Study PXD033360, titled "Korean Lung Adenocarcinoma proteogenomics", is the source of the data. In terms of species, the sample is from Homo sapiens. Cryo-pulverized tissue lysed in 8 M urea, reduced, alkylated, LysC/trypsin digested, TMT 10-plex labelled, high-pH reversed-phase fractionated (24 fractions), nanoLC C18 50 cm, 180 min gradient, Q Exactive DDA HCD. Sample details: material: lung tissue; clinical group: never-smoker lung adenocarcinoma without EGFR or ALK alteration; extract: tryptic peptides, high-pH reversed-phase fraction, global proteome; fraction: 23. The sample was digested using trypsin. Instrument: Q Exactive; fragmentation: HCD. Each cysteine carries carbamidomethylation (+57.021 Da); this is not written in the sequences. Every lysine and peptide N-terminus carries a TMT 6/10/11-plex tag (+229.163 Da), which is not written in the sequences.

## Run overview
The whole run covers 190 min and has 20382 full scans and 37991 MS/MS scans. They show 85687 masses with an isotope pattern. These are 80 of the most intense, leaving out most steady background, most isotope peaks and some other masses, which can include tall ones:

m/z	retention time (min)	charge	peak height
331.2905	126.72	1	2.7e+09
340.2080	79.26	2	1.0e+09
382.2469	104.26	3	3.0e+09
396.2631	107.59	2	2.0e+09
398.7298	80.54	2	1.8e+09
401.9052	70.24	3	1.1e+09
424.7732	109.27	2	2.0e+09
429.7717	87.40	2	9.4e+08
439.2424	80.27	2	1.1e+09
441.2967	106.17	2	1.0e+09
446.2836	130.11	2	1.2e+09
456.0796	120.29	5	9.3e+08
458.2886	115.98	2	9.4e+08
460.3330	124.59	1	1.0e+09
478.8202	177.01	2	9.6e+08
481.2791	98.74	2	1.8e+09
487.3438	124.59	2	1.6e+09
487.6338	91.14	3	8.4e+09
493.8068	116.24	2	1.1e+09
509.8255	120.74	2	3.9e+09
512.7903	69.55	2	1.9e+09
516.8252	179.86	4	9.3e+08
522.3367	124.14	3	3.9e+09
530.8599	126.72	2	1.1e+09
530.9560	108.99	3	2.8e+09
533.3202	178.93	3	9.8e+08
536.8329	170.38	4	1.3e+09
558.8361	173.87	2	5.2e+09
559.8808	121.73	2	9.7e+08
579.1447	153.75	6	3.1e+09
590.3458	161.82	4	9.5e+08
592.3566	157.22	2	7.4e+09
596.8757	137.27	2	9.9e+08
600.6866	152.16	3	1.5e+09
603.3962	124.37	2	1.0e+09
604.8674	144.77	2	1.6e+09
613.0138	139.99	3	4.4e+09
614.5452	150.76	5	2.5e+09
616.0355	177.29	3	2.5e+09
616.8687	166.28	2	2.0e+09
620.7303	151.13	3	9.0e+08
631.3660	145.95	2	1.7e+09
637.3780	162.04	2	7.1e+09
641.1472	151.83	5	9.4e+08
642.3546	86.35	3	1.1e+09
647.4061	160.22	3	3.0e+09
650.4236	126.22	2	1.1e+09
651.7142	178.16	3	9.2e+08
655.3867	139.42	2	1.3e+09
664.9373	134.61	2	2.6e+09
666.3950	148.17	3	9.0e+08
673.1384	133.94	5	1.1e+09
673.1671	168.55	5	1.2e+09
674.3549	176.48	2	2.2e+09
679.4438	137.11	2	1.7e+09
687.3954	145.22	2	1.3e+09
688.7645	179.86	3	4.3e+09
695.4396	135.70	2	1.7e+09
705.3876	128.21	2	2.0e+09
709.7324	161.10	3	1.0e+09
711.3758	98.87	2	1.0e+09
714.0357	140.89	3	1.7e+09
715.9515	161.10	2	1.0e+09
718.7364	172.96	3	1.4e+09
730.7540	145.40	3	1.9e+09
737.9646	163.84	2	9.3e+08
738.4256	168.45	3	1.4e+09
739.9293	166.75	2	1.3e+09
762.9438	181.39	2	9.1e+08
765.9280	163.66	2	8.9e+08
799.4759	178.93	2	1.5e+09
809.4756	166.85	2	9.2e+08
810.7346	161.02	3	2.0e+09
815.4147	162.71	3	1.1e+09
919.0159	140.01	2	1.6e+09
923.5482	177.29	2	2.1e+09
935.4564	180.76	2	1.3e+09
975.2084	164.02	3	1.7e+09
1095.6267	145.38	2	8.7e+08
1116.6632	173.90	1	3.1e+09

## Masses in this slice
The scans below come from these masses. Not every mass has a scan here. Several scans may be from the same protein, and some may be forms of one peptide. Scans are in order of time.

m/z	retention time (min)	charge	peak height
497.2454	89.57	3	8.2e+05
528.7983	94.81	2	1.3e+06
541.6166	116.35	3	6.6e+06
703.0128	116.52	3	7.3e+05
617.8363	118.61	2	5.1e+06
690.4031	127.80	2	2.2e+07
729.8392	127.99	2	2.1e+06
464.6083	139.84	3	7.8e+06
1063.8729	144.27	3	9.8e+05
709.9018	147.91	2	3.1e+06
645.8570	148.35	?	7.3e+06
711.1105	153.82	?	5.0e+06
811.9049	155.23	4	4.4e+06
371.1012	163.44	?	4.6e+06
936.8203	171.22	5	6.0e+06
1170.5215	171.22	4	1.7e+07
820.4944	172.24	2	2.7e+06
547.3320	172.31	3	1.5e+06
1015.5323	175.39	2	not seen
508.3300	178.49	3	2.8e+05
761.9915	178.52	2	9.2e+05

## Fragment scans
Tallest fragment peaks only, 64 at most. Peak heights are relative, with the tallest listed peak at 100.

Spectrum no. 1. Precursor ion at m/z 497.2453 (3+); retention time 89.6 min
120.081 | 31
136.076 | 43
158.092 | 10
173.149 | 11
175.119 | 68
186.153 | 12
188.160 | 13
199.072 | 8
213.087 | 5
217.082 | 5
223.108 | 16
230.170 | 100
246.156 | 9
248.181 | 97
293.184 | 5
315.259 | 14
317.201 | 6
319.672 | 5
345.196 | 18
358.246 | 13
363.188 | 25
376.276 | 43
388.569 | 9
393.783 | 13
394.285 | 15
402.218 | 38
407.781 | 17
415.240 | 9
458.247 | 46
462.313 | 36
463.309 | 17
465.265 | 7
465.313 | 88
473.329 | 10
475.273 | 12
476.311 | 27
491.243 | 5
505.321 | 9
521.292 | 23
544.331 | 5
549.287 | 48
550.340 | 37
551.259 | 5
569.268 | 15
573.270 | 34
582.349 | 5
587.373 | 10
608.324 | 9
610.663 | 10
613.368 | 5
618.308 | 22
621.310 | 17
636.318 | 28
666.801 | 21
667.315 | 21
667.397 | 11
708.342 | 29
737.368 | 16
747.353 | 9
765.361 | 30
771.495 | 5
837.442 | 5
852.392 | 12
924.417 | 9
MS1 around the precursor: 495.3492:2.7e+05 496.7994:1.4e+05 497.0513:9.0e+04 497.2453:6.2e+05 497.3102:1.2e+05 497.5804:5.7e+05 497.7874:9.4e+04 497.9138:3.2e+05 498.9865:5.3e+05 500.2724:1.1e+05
Peak assignments:
- 120.08: imm F
- 136.08: imm Y
- 158.09: y1-17
- 175.12: y1
- 199.07: internal-SE-18
- 217.08: internal-SE
- 230.17: intact tag
- 317.20: a1
- 319.67: y5^2
- 345.20: b1
- 363.19: y6^2
- 402.22: b2
- 458.25: y4-17
- 475.27: y4
- 491.24: prec-18^3
- 521.29: a3
- 549.29: b3
- 573.27: y10^2
- 608.32: a4
- 618.31: b4-18
- 621.31: y5-17
- 636.32: b4
- 708.34: y6-17
- 737.37: a5
- 747.35: b5-18
- 765.36: b5
- 852.39: b6
- 924.42: y8-17
Matches:
  DGFSESYGSRR (confidence 0.99)
Source protein: Collagen alpha-5(VI) chain (COL6A5, A8TX70)

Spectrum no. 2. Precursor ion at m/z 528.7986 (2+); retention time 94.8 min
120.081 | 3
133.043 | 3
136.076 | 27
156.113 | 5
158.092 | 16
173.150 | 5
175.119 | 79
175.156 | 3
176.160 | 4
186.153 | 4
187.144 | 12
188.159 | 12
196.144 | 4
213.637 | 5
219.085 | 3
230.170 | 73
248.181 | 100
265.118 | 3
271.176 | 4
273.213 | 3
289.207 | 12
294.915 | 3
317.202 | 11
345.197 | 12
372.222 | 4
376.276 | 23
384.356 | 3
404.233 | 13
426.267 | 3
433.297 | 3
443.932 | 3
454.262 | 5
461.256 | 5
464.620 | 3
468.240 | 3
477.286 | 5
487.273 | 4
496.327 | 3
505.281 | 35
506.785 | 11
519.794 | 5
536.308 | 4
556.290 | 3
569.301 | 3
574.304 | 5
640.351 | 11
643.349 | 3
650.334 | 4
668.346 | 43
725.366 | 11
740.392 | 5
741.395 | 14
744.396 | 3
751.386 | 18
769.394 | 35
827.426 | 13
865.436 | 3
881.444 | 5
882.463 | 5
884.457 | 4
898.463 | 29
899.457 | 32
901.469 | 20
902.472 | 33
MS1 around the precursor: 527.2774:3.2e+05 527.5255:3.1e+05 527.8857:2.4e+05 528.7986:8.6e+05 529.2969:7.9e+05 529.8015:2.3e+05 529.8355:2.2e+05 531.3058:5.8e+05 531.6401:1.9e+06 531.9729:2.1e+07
Peak assignments:
- 136.08: imm Y
- 158.09: y1-17
- 175.12: y1
- 230.17: intact tag
- 271.18: y2-17
- 289.21: a1
- 317.20: b1
- 372.22: y3-17
- 404.23: b2
- 477.29: a3
- 487.27: b3-18
- 505.28: b3
- 519.79: prec-18^2
- 640.35: a4
- 650.33: b4-18
- 668.35: b4
- 740.39: y6
- 741.40: a5
- 751.39: b5-18
- 769.39: b5
Matches:
  SSTYTLR (confidence 0.55)
  SSTYTIR (confidence 0.40)
Source protein: Receptor-type tyrosine-protein phosphatase C (PTPRC, P08575) (or a close relative)

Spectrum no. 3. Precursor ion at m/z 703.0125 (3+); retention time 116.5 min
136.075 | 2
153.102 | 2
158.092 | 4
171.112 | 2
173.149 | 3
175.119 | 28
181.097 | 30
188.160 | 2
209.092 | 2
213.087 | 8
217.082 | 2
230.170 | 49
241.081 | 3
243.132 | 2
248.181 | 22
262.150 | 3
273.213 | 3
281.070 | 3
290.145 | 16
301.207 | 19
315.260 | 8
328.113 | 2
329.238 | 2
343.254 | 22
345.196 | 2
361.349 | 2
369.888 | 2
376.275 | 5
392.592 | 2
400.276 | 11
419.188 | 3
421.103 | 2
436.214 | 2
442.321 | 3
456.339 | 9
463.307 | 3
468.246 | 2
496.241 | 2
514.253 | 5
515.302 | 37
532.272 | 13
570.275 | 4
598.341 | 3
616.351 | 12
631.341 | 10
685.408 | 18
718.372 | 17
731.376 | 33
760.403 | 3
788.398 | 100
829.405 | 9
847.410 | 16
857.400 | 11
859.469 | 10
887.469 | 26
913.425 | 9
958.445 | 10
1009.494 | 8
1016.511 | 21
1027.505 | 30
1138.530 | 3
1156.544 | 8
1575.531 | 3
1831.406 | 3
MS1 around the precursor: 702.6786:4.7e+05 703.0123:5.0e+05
Peak assignments:
- 158.09: y1-17
- 175.12: y1
- 217.08: internal-DT
- 230.17: intact tag
- 243.13: internal-LE
- 273.21: a1
- 290.15: y2
- 301.21: b1
- 400.28: b2
- 419.19: y3
- 515.30: b3
- 532.27: y4
- 598.34: b4-18
- 616.35: b4
- 631.34: y5
- 718.37: y6
- 731.38: b5
- 760.40: a6
- 788.40: b6
- 829.41: y7-18
- 847.41: y7
- 859.47: a7
- 887.47: b7
- 1016.51: b8
- 1027.51: y9-64
- 1156.54: y10-64
Matches:
  AVDTDGVEPM[+15.9949]ESVLEDR (confidence 0.90)
Source protein: Glutamyl-tRNA(Gln) amidotransferase subunit C, mitochondrial (GATC, O43716)

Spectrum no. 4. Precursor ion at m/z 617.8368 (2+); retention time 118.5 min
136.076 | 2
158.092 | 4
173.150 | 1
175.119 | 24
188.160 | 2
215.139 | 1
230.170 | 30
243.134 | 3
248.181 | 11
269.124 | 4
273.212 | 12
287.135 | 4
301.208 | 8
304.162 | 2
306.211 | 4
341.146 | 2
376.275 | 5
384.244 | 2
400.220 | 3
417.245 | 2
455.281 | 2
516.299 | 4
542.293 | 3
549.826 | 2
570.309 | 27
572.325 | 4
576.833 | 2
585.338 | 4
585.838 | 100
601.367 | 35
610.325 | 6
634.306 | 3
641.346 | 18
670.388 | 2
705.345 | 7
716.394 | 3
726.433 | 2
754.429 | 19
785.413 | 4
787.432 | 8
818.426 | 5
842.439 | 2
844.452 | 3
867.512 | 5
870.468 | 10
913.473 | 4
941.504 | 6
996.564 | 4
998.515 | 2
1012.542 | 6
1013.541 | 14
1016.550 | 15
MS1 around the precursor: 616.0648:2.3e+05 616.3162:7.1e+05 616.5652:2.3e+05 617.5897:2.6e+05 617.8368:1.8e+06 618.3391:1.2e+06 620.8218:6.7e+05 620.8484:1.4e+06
Peak assignments:
- 158.09: y1-17
- 175.12: y1
- 230.17: intact tag
- 273.21: a1
- 287.14: y2-17
- 301.21: b1
- 304.16: y2
- 384.24: b2-64
- 400.22: y3-17
- 417.25: y3
- 455.28: b3-64
- 570.31: b4-64
- 585.84: prec-64^2
- 601.37: y5
- 634.31: b4
- 641.35: b5-64
- 705.35: b5
- 716.39: y6
- 754.43: b6-64
- 787.43: y7
- 818.43: b6
- 867.51: b7-64
- 870.47: y8-64
Matches:
  AM[+15.9949]ADALLER (confidence 0.99)
Source protein: Serine hydroxymethyltransferase, mitochondrial (SHMT2, P34897)

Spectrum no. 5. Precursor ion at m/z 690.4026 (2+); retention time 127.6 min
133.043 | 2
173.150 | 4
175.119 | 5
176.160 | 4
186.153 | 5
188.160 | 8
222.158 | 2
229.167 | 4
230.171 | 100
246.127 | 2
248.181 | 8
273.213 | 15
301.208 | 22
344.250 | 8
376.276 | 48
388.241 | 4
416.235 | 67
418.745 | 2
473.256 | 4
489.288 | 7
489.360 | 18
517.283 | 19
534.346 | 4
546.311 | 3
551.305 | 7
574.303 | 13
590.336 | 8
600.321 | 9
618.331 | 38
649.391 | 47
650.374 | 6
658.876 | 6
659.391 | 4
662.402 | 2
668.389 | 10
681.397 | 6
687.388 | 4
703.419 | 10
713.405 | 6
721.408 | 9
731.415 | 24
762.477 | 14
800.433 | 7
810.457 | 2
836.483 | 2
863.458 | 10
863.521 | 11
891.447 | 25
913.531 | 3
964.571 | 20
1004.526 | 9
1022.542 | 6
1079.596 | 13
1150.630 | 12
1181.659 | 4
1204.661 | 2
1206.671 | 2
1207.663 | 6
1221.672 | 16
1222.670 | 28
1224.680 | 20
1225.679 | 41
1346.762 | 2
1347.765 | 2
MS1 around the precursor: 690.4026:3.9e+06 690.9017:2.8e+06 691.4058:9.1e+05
Peak assignments:
- 133.04: imm C(cam)
- 230.17: intact tag
- 273.21: a1
- 301.21: b1
- 376.28: y1
- 388.24: a2
- 416.24: b2
- 489.29: a3
- 489.36: y2
- 517.28: b3
- 590.34: a4
- 600.32: b4-18
- 618.33: b4
- 649.39: y3
- 681.40: prec-18^2
- 703.42: a5
- 713.41: b5-18
- 731.42: b5
- 762.48: y4
- 863.52: y5
- 891.45: b6
- 964.57: y6
- 1004.53: b7
- 1079.60: y7
Matches:
  ADTTICLK (confidence 0.99)
Source protein: Receptor-type tyrosine-protein phosphatase C (PTPRC, P08575)

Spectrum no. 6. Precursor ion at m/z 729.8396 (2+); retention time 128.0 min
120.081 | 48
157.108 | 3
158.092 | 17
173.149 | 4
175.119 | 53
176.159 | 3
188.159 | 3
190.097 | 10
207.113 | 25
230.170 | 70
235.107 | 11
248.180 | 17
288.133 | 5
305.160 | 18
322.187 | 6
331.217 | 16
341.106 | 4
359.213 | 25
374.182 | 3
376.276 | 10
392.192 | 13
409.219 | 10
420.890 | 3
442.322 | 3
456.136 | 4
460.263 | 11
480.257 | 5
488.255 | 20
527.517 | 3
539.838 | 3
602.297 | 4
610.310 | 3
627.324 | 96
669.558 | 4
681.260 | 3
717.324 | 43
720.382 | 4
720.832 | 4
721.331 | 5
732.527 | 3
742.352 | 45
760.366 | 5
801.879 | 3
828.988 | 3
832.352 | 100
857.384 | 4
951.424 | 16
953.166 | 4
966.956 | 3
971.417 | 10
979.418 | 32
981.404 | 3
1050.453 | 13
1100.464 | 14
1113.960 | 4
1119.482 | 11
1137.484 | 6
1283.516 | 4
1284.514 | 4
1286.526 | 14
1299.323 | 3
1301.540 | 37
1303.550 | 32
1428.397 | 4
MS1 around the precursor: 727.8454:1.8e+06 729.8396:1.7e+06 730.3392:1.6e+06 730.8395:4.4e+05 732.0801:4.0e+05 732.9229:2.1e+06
Peak assignments:
- 120.08: imm F
- 157.11: y1-18
- 158.09: y1-17
- 175.12: y1
- 207.11: internal-SF-28
- 230.17: intact tag
- 235.11: internal-SF
- 305.16: y2-17
- 322.19: y2
- 331.22: a1
- 359.21: b1
- 392.19: y3-17
- 409.22: y3
- 460.26: a2
- 480.26: y4
- 488.26: b2
- 602.30: b3
- 627.32: y5
- 717.32: b4
- 720.83: prec-18^2
- 721.33: prec-17^2
- 742.35: y6
- 832.35: b5
- 857.38: y7
- 951.42: a6
- 971.42: y8
- 979.42: b6
- 1050.45: b7
- 1100.46: y9
- 1119.48: b8-18
- 1137.48: b8
Matches:
  EENDDFASFR (confidence 0.99)
Source protein: Histidine-rich glycoprotein (HRG, P04196)

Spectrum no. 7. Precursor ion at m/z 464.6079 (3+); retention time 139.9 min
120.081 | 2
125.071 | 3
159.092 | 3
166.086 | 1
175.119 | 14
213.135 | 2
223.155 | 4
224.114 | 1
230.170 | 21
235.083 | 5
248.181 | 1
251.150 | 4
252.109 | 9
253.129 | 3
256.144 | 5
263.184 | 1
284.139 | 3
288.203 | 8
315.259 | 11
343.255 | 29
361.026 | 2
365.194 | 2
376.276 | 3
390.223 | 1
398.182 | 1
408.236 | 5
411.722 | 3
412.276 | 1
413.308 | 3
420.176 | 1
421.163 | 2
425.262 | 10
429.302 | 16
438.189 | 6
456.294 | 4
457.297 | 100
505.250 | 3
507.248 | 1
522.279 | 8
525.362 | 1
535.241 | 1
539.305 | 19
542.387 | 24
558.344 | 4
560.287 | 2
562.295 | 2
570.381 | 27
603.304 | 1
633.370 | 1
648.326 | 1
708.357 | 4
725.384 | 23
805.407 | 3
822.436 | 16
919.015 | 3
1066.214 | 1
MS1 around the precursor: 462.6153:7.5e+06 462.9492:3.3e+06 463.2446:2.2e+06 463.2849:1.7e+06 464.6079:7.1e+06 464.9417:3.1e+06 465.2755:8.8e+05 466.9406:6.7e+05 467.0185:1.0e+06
Peak assignments:
- 159.09: imm W
- 175.12: y1
- 213.14: y3^2
- 223.16: internal-HI-28
- 224.11: internal-NH-28
- 230.17: intact tag
- 251.15: internal-HI
- 252.11: internal-NH
- 256.14: internal-PW-28
- 284.14: internal-PW
- 288.20: y2
- 315.26: a1
- 343.26: b1
- 365.19: internal-NHI
- 398.18: internal-PWN
- 408.24: y3-17
- 411.72: y6^2
- 425.26: y3
- 429.30: a2
- 438.19: internal-WNH
- 457.30: b2
- 522.28: y4-17
- 535.24: internal-PWNH
- 539.31: y4
- 542.39: a3
- 570.38: b3
- 648.33: internal-PWNHI
- 708.36: y5-17
- 725.38: y5
- 805.41: y6-17
- 822.44: y6
Matches:
  LNIPWNHIR (confidence 0.99)
Source protein: L-aminoadipate-semialdehyde dehydrogenase-phosphopantetheinyl transferase (AASDHPPT, Q9NRN7)

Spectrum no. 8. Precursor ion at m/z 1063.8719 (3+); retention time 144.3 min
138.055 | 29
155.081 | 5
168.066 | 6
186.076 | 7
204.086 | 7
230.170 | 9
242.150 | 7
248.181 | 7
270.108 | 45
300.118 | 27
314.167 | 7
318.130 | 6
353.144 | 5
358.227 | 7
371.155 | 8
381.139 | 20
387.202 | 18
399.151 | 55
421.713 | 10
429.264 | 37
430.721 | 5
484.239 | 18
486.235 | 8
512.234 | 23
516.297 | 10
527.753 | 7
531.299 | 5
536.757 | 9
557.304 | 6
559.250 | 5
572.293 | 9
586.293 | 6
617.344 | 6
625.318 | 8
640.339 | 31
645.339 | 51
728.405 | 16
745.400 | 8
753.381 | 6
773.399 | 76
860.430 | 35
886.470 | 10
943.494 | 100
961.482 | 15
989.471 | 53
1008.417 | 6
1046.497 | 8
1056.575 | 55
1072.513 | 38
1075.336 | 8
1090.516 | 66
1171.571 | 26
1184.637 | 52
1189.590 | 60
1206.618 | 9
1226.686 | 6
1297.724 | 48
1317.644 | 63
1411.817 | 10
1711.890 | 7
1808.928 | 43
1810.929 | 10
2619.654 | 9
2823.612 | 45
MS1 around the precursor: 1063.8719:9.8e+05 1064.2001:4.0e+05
Peak assignments:
- 230.17: intact tag
- 270.11: internal-PGD
- 300.12: internal-SET-18
- 318.13: internal-SET
- 358.23: b2
- 399.15: internal-PGDE
- 429.26: b3
- 512.23: internal-PGDEI
- 516.30: b4
- 557.30: y5-17
- 617.34: a5
- 625.32: internal-PGDEIL
- 645.34: b5
- 728.41: y7-64
- 745.40: a6
- 773.40: b6
- 860.43: b7
- 886.47: y9-64
- 943.49: y10-64
- 961.48: a8
- 989.47: b8
- 1056.58: y11-64
- 1072.51: b9-18
- 1090.52: b9
- 1171.57: b10-18
- 1184.64: y12-64
- 1189.59: b10
- 1297.72: y13-64
- 1317.64: b11
- 1711.89: y17-64
Matches:
  GAASEQSETVQPGDEILQLGGTAM[+15.9949]QGLTR (confidence 0.90)
Source protein: Pro-interleukin-16 (IL16, Q14005)

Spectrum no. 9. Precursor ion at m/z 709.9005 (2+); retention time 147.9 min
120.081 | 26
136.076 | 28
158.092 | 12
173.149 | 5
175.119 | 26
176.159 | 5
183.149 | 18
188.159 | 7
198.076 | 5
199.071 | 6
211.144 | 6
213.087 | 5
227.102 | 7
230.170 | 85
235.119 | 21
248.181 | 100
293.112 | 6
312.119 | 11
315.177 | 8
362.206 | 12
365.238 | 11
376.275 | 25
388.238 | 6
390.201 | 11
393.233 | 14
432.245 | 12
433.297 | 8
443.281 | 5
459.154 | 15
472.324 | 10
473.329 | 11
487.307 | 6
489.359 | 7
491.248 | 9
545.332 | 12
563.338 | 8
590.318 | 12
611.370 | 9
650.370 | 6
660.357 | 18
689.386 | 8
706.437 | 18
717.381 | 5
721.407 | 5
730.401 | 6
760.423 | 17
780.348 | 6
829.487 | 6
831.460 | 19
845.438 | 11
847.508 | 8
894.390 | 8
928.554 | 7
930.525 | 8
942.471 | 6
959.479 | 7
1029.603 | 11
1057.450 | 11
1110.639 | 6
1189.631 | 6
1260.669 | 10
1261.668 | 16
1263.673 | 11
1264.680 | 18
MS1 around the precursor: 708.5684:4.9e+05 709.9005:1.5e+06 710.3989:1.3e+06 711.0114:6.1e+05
Peak assignments:
- 158.09: y1-17
- 175.12: y1
- 230.17: intact tag
- 362.21: a1
- 390.20: b1
- 491.25: b2
- 590.32: b3
- 689.39: b4
- 760.42: b5
- 829.49: y9
- 831.46: b6
- 928.55: y10
- 930.53: b7
- 1029.60: y11
Matches:
  CTVVAAVLGSGR (confidence 0.99)
Source protein: NLR family member X1 (NLRX1, Q86UT6)

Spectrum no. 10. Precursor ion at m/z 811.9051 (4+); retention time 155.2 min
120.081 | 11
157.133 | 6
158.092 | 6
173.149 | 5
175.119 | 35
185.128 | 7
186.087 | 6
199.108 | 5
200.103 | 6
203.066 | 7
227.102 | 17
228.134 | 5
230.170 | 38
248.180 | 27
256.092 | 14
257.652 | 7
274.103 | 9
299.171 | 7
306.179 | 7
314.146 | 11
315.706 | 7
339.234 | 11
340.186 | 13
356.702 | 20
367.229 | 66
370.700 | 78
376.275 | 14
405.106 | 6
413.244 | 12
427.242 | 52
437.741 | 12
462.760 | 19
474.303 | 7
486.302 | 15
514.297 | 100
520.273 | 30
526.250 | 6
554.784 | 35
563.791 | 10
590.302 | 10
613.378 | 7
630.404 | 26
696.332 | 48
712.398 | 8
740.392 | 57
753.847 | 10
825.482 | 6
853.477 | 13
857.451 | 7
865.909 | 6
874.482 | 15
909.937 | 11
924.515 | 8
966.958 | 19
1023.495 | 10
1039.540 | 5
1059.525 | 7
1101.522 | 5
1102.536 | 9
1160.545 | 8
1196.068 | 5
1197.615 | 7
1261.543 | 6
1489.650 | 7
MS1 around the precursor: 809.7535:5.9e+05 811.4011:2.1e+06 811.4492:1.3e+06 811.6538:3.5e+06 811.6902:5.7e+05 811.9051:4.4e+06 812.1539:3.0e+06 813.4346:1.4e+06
Peak assignments: no assignments
Matches: unidentified

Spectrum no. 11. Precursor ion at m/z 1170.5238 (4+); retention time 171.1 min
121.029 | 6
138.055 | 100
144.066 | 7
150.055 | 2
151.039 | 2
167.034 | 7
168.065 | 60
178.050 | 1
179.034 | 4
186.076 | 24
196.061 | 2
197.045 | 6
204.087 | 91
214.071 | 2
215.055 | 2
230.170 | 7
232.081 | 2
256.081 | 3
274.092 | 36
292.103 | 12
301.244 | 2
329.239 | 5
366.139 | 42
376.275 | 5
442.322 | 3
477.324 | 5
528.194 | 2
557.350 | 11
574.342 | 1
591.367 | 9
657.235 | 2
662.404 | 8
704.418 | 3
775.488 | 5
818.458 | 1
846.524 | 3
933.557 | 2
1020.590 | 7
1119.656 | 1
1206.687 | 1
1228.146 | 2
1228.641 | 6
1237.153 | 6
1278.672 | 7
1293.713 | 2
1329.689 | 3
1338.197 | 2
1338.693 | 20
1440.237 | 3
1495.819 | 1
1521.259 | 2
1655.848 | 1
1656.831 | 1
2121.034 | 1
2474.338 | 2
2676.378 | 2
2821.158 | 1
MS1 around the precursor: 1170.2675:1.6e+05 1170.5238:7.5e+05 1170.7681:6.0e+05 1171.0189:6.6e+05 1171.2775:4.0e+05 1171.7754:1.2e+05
Peak assignments:
- 138.06: HexNAc fragment
- 144.07: HexNAc fragment
- 168.07: HexNAc-2H2O
- 186.08: HexNAc-H2O
- 204.09: HexNAc
- 230.17: intact tag
- 274.09: NeuAc-H2O
- 292.10: NeuAc
- 301.24: a1
- 329.24: b1
- 366.14: HexHexNAc
- 376.28: y1
- 442.32: b2
- 477.32: y2
- 528.19: Hex2HexNAc
- 557.35: b3
- 574.34: y3-17
- 591.37: y3
- 657.24: HexHexNAcNeuAc
- 662.40: y4
- 704.42: b4
- 775.49: y5
- 818.46: b5
- 846.52: y6
- 933.56: y7
- 1020.59: y8
- 1119.66: y9
- 1206.69: y10
- 1237.15: Y0^2
- 1293.71: y11
- 1338.69: Y1^2
- 1440.24: Y2^2
- 1495.82: y13
- 1521.26: Y3^2
- 1655.85: y14
- 2676.38: Y1
Matches:
  VIDFN[+2204.7724]CTTSSVSSALANTK picked at isotope +1 (confidence 0.90)
Source protein: Histidine-rich glycoprotein (HRG, P04196)

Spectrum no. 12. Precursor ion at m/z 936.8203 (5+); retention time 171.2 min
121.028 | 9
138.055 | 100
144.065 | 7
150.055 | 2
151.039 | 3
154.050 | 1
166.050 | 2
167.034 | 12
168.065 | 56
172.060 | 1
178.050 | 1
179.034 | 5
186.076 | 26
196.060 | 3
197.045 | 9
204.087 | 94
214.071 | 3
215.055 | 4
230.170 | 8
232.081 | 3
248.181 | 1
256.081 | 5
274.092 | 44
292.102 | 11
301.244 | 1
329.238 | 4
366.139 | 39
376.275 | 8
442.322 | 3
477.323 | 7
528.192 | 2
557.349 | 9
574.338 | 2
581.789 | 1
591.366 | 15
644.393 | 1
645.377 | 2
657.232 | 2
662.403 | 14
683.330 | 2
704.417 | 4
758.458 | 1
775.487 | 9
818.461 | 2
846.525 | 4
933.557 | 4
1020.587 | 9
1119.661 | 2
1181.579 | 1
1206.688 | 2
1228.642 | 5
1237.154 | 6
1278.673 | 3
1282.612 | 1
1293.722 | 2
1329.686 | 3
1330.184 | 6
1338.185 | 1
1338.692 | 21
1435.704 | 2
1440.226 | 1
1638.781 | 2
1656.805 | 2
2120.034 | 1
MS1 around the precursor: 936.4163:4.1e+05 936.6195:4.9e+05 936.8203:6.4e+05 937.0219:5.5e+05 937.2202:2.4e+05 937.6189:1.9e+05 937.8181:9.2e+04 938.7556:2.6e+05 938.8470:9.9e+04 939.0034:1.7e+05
Peak assignments:
- 138.06: HexNAc fragment
- 144.07: HexNAc fragment
- 168.07: HexNAc-2H2O
- 186.08: HexNAc-H2O
- 204.09: HexNAc
- 230.17: intact tag
- 274.09: NeuAc-H2O
- 292.10: NeuAc
- 301.24: a1
- 329.24: b1
- 366.14: HexHexNAc
- 376.28: y1
- 442.32: b2
- 477.32: y2
- 528.19: Hex2HexNAc
- 557.35: b3
- 574.34: y3-17
- 591.37: y3
- 644.39: y4-18
- 645.38: y4-17
- 657.23: HexHexNAcNeuAc
- 662.40: y4
- 704.42: b4
- 758.46: y5-17
- 775.49: y5
- 818.46: b5
- 846.53: y6
- 933.56: y7
- 1020.59: y8
- 1119.66: y9
- 1206.69: y10
- 1237.15: Y0^2
- 1293.72: y11
- 1338.69: Y1^2
- 1435.70: b11-18
- 1440.23: Y2^2
Matches:
  VIDFN[+2204.7724]CTTSSVSSALANTK picked at isotope +2 (confidence 0.90)
Source protein: Histidine-rich glycoprotein (HRG, P04196)

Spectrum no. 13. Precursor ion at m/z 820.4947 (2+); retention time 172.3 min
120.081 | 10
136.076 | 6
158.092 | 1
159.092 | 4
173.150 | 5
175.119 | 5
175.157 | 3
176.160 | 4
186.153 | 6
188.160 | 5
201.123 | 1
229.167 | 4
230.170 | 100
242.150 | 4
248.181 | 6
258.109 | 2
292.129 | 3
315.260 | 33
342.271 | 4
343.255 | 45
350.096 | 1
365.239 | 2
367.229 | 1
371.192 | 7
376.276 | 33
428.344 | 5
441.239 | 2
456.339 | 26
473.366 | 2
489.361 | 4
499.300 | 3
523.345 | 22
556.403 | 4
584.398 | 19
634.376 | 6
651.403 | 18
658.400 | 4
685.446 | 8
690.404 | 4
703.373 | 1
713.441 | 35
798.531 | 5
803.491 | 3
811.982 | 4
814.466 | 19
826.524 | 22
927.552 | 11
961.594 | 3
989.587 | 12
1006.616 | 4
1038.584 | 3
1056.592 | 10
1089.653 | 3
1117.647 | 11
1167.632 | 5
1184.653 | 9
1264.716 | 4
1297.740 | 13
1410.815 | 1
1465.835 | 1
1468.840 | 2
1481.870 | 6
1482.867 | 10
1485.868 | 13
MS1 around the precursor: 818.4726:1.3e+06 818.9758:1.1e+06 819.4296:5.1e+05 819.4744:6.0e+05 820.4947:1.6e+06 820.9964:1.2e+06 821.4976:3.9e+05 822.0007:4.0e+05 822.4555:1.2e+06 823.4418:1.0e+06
Peak assignments:
- 120.08: imm F
- 136.08: imm Y
- 230.17: intact tag
- 242.15: internal-LQ
- 258.11: internal-QE
- 292.13: internal-YQ
- 315.26: a1
- 343.26: b1
- 371.19: internal-LQE
- 376.28: y1
- 428.34: a2
- 456.34: b2
- 523.35: y2
- 556.40: a3
- 584.40: b3
- 634.38: y3-17
- 651.40: y3
- 685.45: a4
- 713.44: b4
- 798.53: a5
- 811.98: prec-17^2
- 814.47: y4
- 826.52: b5
- 927.55: y5
- 961.59: a6
- 989.59: b6
- 1038.58: y6-18
- 1056.59: y6
- 1089.65: a7
- 1117.65: b7
- 1167.63: y7-17
- 1184.65: y7
- 1264.72: b8
- 1297.74: y8
Matches:
  ILQELYQFK (confidence 0.99)
Source protein: UPF0489 protein C5orf22 (C5orf22, Q49AR2)

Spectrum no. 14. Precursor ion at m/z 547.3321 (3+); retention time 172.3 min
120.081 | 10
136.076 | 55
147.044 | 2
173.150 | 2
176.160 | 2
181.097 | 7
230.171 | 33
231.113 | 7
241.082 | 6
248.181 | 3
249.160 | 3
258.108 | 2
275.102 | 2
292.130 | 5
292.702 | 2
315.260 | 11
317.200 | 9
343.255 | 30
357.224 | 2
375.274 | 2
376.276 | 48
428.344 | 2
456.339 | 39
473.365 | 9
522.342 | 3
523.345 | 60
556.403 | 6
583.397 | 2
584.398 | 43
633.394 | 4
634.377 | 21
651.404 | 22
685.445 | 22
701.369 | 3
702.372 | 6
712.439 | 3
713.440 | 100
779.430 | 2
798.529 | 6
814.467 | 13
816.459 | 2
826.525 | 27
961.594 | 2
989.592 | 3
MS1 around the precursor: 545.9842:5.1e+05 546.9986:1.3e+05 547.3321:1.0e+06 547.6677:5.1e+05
Same neutral mass as scan 13, in a different charge state and at about the same time. Recurring here: that scan's b3, b4, b5, b6, y1, y2, y3 and y4.
Peak assignments:
- 120.08: imm F
- 136.08: imm Y
- 230.17: intact tag
- 258.11: internal-QE
- 292.13: internal-YQ
- 315.26: a1
- 343.26: b1
- 376.28: y1
- 428.34: a2
- 456.34: b2
- 523.35: y2
- 556.40: a3
- 584.40: b3
- 633.39: y3-18
- 634.38: y3-17
- 651.40: y3
- 685.45: a4
- 713.44: b4
- 798.53: a5
- 814.47: y4
- 826.53: b5
- 961.59: a6
- 989.59: b6
Matches:
  ILQELYQFK (confidence 0.99)
Source protein: UPF0489 protein C5orf22 (C5orf22, Q49AR2)

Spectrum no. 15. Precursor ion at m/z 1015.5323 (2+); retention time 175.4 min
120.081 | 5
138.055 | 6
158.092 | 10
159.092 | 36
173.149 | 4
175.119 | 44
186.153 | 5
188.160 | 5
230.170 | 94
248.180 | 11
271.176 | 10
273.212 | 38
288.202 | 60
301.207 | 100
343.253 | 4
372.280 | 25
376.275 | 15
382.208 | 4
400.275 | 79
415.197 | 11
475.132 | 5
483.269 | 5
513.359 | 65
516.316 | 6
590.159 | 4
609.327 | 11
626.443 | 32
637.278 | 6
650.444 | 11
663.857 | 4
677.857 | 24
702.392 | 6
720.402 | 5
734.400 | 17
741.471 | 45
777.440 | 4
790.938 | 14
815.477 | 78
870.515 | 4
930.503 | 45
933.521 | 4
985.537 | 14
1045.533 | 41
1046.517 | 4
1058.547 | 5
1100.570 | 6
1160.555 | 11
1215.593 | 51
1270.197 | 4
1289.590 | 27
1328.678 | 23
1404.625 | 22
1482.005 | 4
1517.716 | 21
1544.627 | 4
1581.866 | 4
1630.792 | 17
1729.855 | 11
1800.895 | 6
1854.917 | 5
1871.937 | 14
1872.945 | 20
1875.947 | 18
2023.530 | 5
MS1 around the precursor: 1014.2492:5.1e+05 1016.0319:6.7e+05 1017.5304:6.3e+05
Peak assignments:
- 158.09: y1-17
- 159.09: imm W
- 175.12: y1
- 230.17: intact tag
- 271.18: y2-17
- 273.21: a1
- 288.20: y2
- 301.21: b1
- 372.28: a2
- 400.28: b2
- 415.20: internal-DLW
- 475.13: internal-DEDD
- 513.36: b3
- 516.32: y4
- 626.44: b4
- 702.39: y5
- 741.47: b5
- 815.48: y6
- 870.52: b6
- 930.50: y7
- 985.54: b7
- 1045.53: y8
- 1100.57: b8
- 1160.56: y9
- 1215.59: b9
- 1289.59: y10
- 1328.68: b10
- 1404.63: y11
- 1517.72: y12
- 1630.79: y13
- 1729.86: y14
Matches:
  AVLLDEDDDLWVELR (confidence 0.99)
Source protein: Syntaxin-binding protein 2 (STXBP2, Q15833)

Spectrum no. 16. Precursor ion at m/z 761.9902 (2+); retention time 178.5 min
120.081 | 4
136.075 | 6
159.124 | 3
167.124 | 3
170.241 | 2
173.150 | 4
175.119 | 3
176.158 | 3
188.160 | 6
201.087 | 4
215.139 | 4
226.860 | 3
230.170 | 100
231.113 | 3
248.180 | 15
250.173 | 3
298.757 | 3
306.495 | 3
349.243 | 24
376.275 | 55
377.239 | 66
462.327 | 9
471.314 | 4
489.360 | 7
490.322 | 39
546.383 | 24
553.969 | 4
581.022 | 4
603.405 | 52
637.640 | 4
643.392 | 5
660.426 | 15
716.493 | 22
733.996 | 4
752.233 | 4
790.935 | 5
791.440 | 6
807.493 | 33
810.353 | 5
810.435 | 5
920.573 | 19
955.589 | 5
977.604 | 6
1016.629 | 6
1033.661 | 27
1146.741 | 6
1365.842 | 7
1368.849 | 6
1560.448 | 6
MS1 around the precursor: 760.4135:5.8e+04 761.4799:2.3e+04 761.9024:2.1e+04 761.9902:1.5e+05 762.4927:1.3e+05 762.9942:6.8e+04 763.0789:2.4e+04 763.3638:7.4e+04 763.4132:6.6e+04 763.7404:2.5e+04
Peak assignments:
- 120.08: imm F
- 230.17: intact tag
- 349.24: a1
- 376.28: y1
- 377.24: b1
- 462.33: a2
- 489.36: y2
- 490.32: b2
- 546.38: y3
- 603.41: b3
- 643.39: y4-17
- 660.43: y4
- 716.49: b4
- 807.49: y5
- 920.57: y6
- 977.60: b6
- 1033.66: y7
- 1146.74: y8
Matches:
  FILLFNGLK (confidence 0.99)
Source protein: Importin-7 (IPO7, O95373)

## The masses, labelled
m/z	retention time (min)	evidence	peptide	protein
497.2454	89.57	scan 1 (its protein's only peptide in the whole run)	DGFSESYGSRR	COL6A5 (rests on one peptide)
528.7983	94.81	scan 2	SSTYTLR (I or L uncertain)	PTPRC (or a close relative)
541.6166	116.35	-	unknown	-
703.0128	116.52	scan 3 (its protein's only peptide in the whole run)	AVDTDGVEPM[+15.9949]ESVLEDR	GATC (rests on one peptide)
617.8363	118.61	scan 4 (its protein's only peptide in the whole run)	AM[+15.9949]ADALLER	SHMT2 (rests on one peptide)
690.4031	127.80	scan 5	ADTTICLK	PTPRC
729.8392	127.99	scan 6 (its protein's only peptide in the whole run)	EENDDFASFR	HRG (rests on one peptide)
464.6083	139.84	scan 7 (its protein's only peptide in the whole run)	LNIPWNHIR	AASDHPPT (rests on one peptide)
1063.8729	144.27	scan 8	GAASEQSETVQPGDEILQLGGTAM[+15.9949]QGLTR	IL16
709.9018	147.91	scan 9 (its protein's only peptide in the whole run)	CTVVAAVLGSGR	NLRX1 (rests on one peptide)
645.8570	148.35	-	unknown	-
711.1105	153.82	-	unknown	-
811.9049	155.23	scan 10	unknown	-
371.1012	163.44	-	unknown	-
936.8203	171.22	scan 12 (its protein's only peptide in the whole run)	VIDFN[+2204.7724]CTTSSVSSALANTK picked at isotope +2	HRG (rests on one peptide)
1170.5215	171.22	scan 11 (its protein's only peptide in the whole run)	VIDFN[+2204.7724]CTTSSVSSALANTK picked at isotope +1	HRG (rests on one peptide)
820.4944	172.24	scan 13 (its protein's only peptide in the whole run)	ILQELYQFK	C5orf22 (rests on one peptide)
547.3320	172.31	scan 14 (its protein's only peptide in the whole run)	ILQELYQFK	C5orf22 (rests on one peptide)
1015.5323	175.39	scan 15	AVLLDEDDDLWVELR	STXBP2
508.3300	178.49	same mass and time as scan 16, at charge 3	FILLFNGLK	IPO7
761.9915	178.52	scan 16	FILLFNGLK	IPO7

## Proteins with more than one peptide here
- Scans 2 and 5: 2 peptides of Receptor-type tyrosine-protein phosphatase C (PTPRC, P08575). These scans cover residues 317-324 and 1096-1102 of its 1306 residues. 1 of the peptides could also come from a close relative.
- Scans 6, 11 and 12: 2 peptides of Histidine-rich glycoprotein (HRG, P04196). These scans cover residues 121-139 and 167-176 of its 525 residues.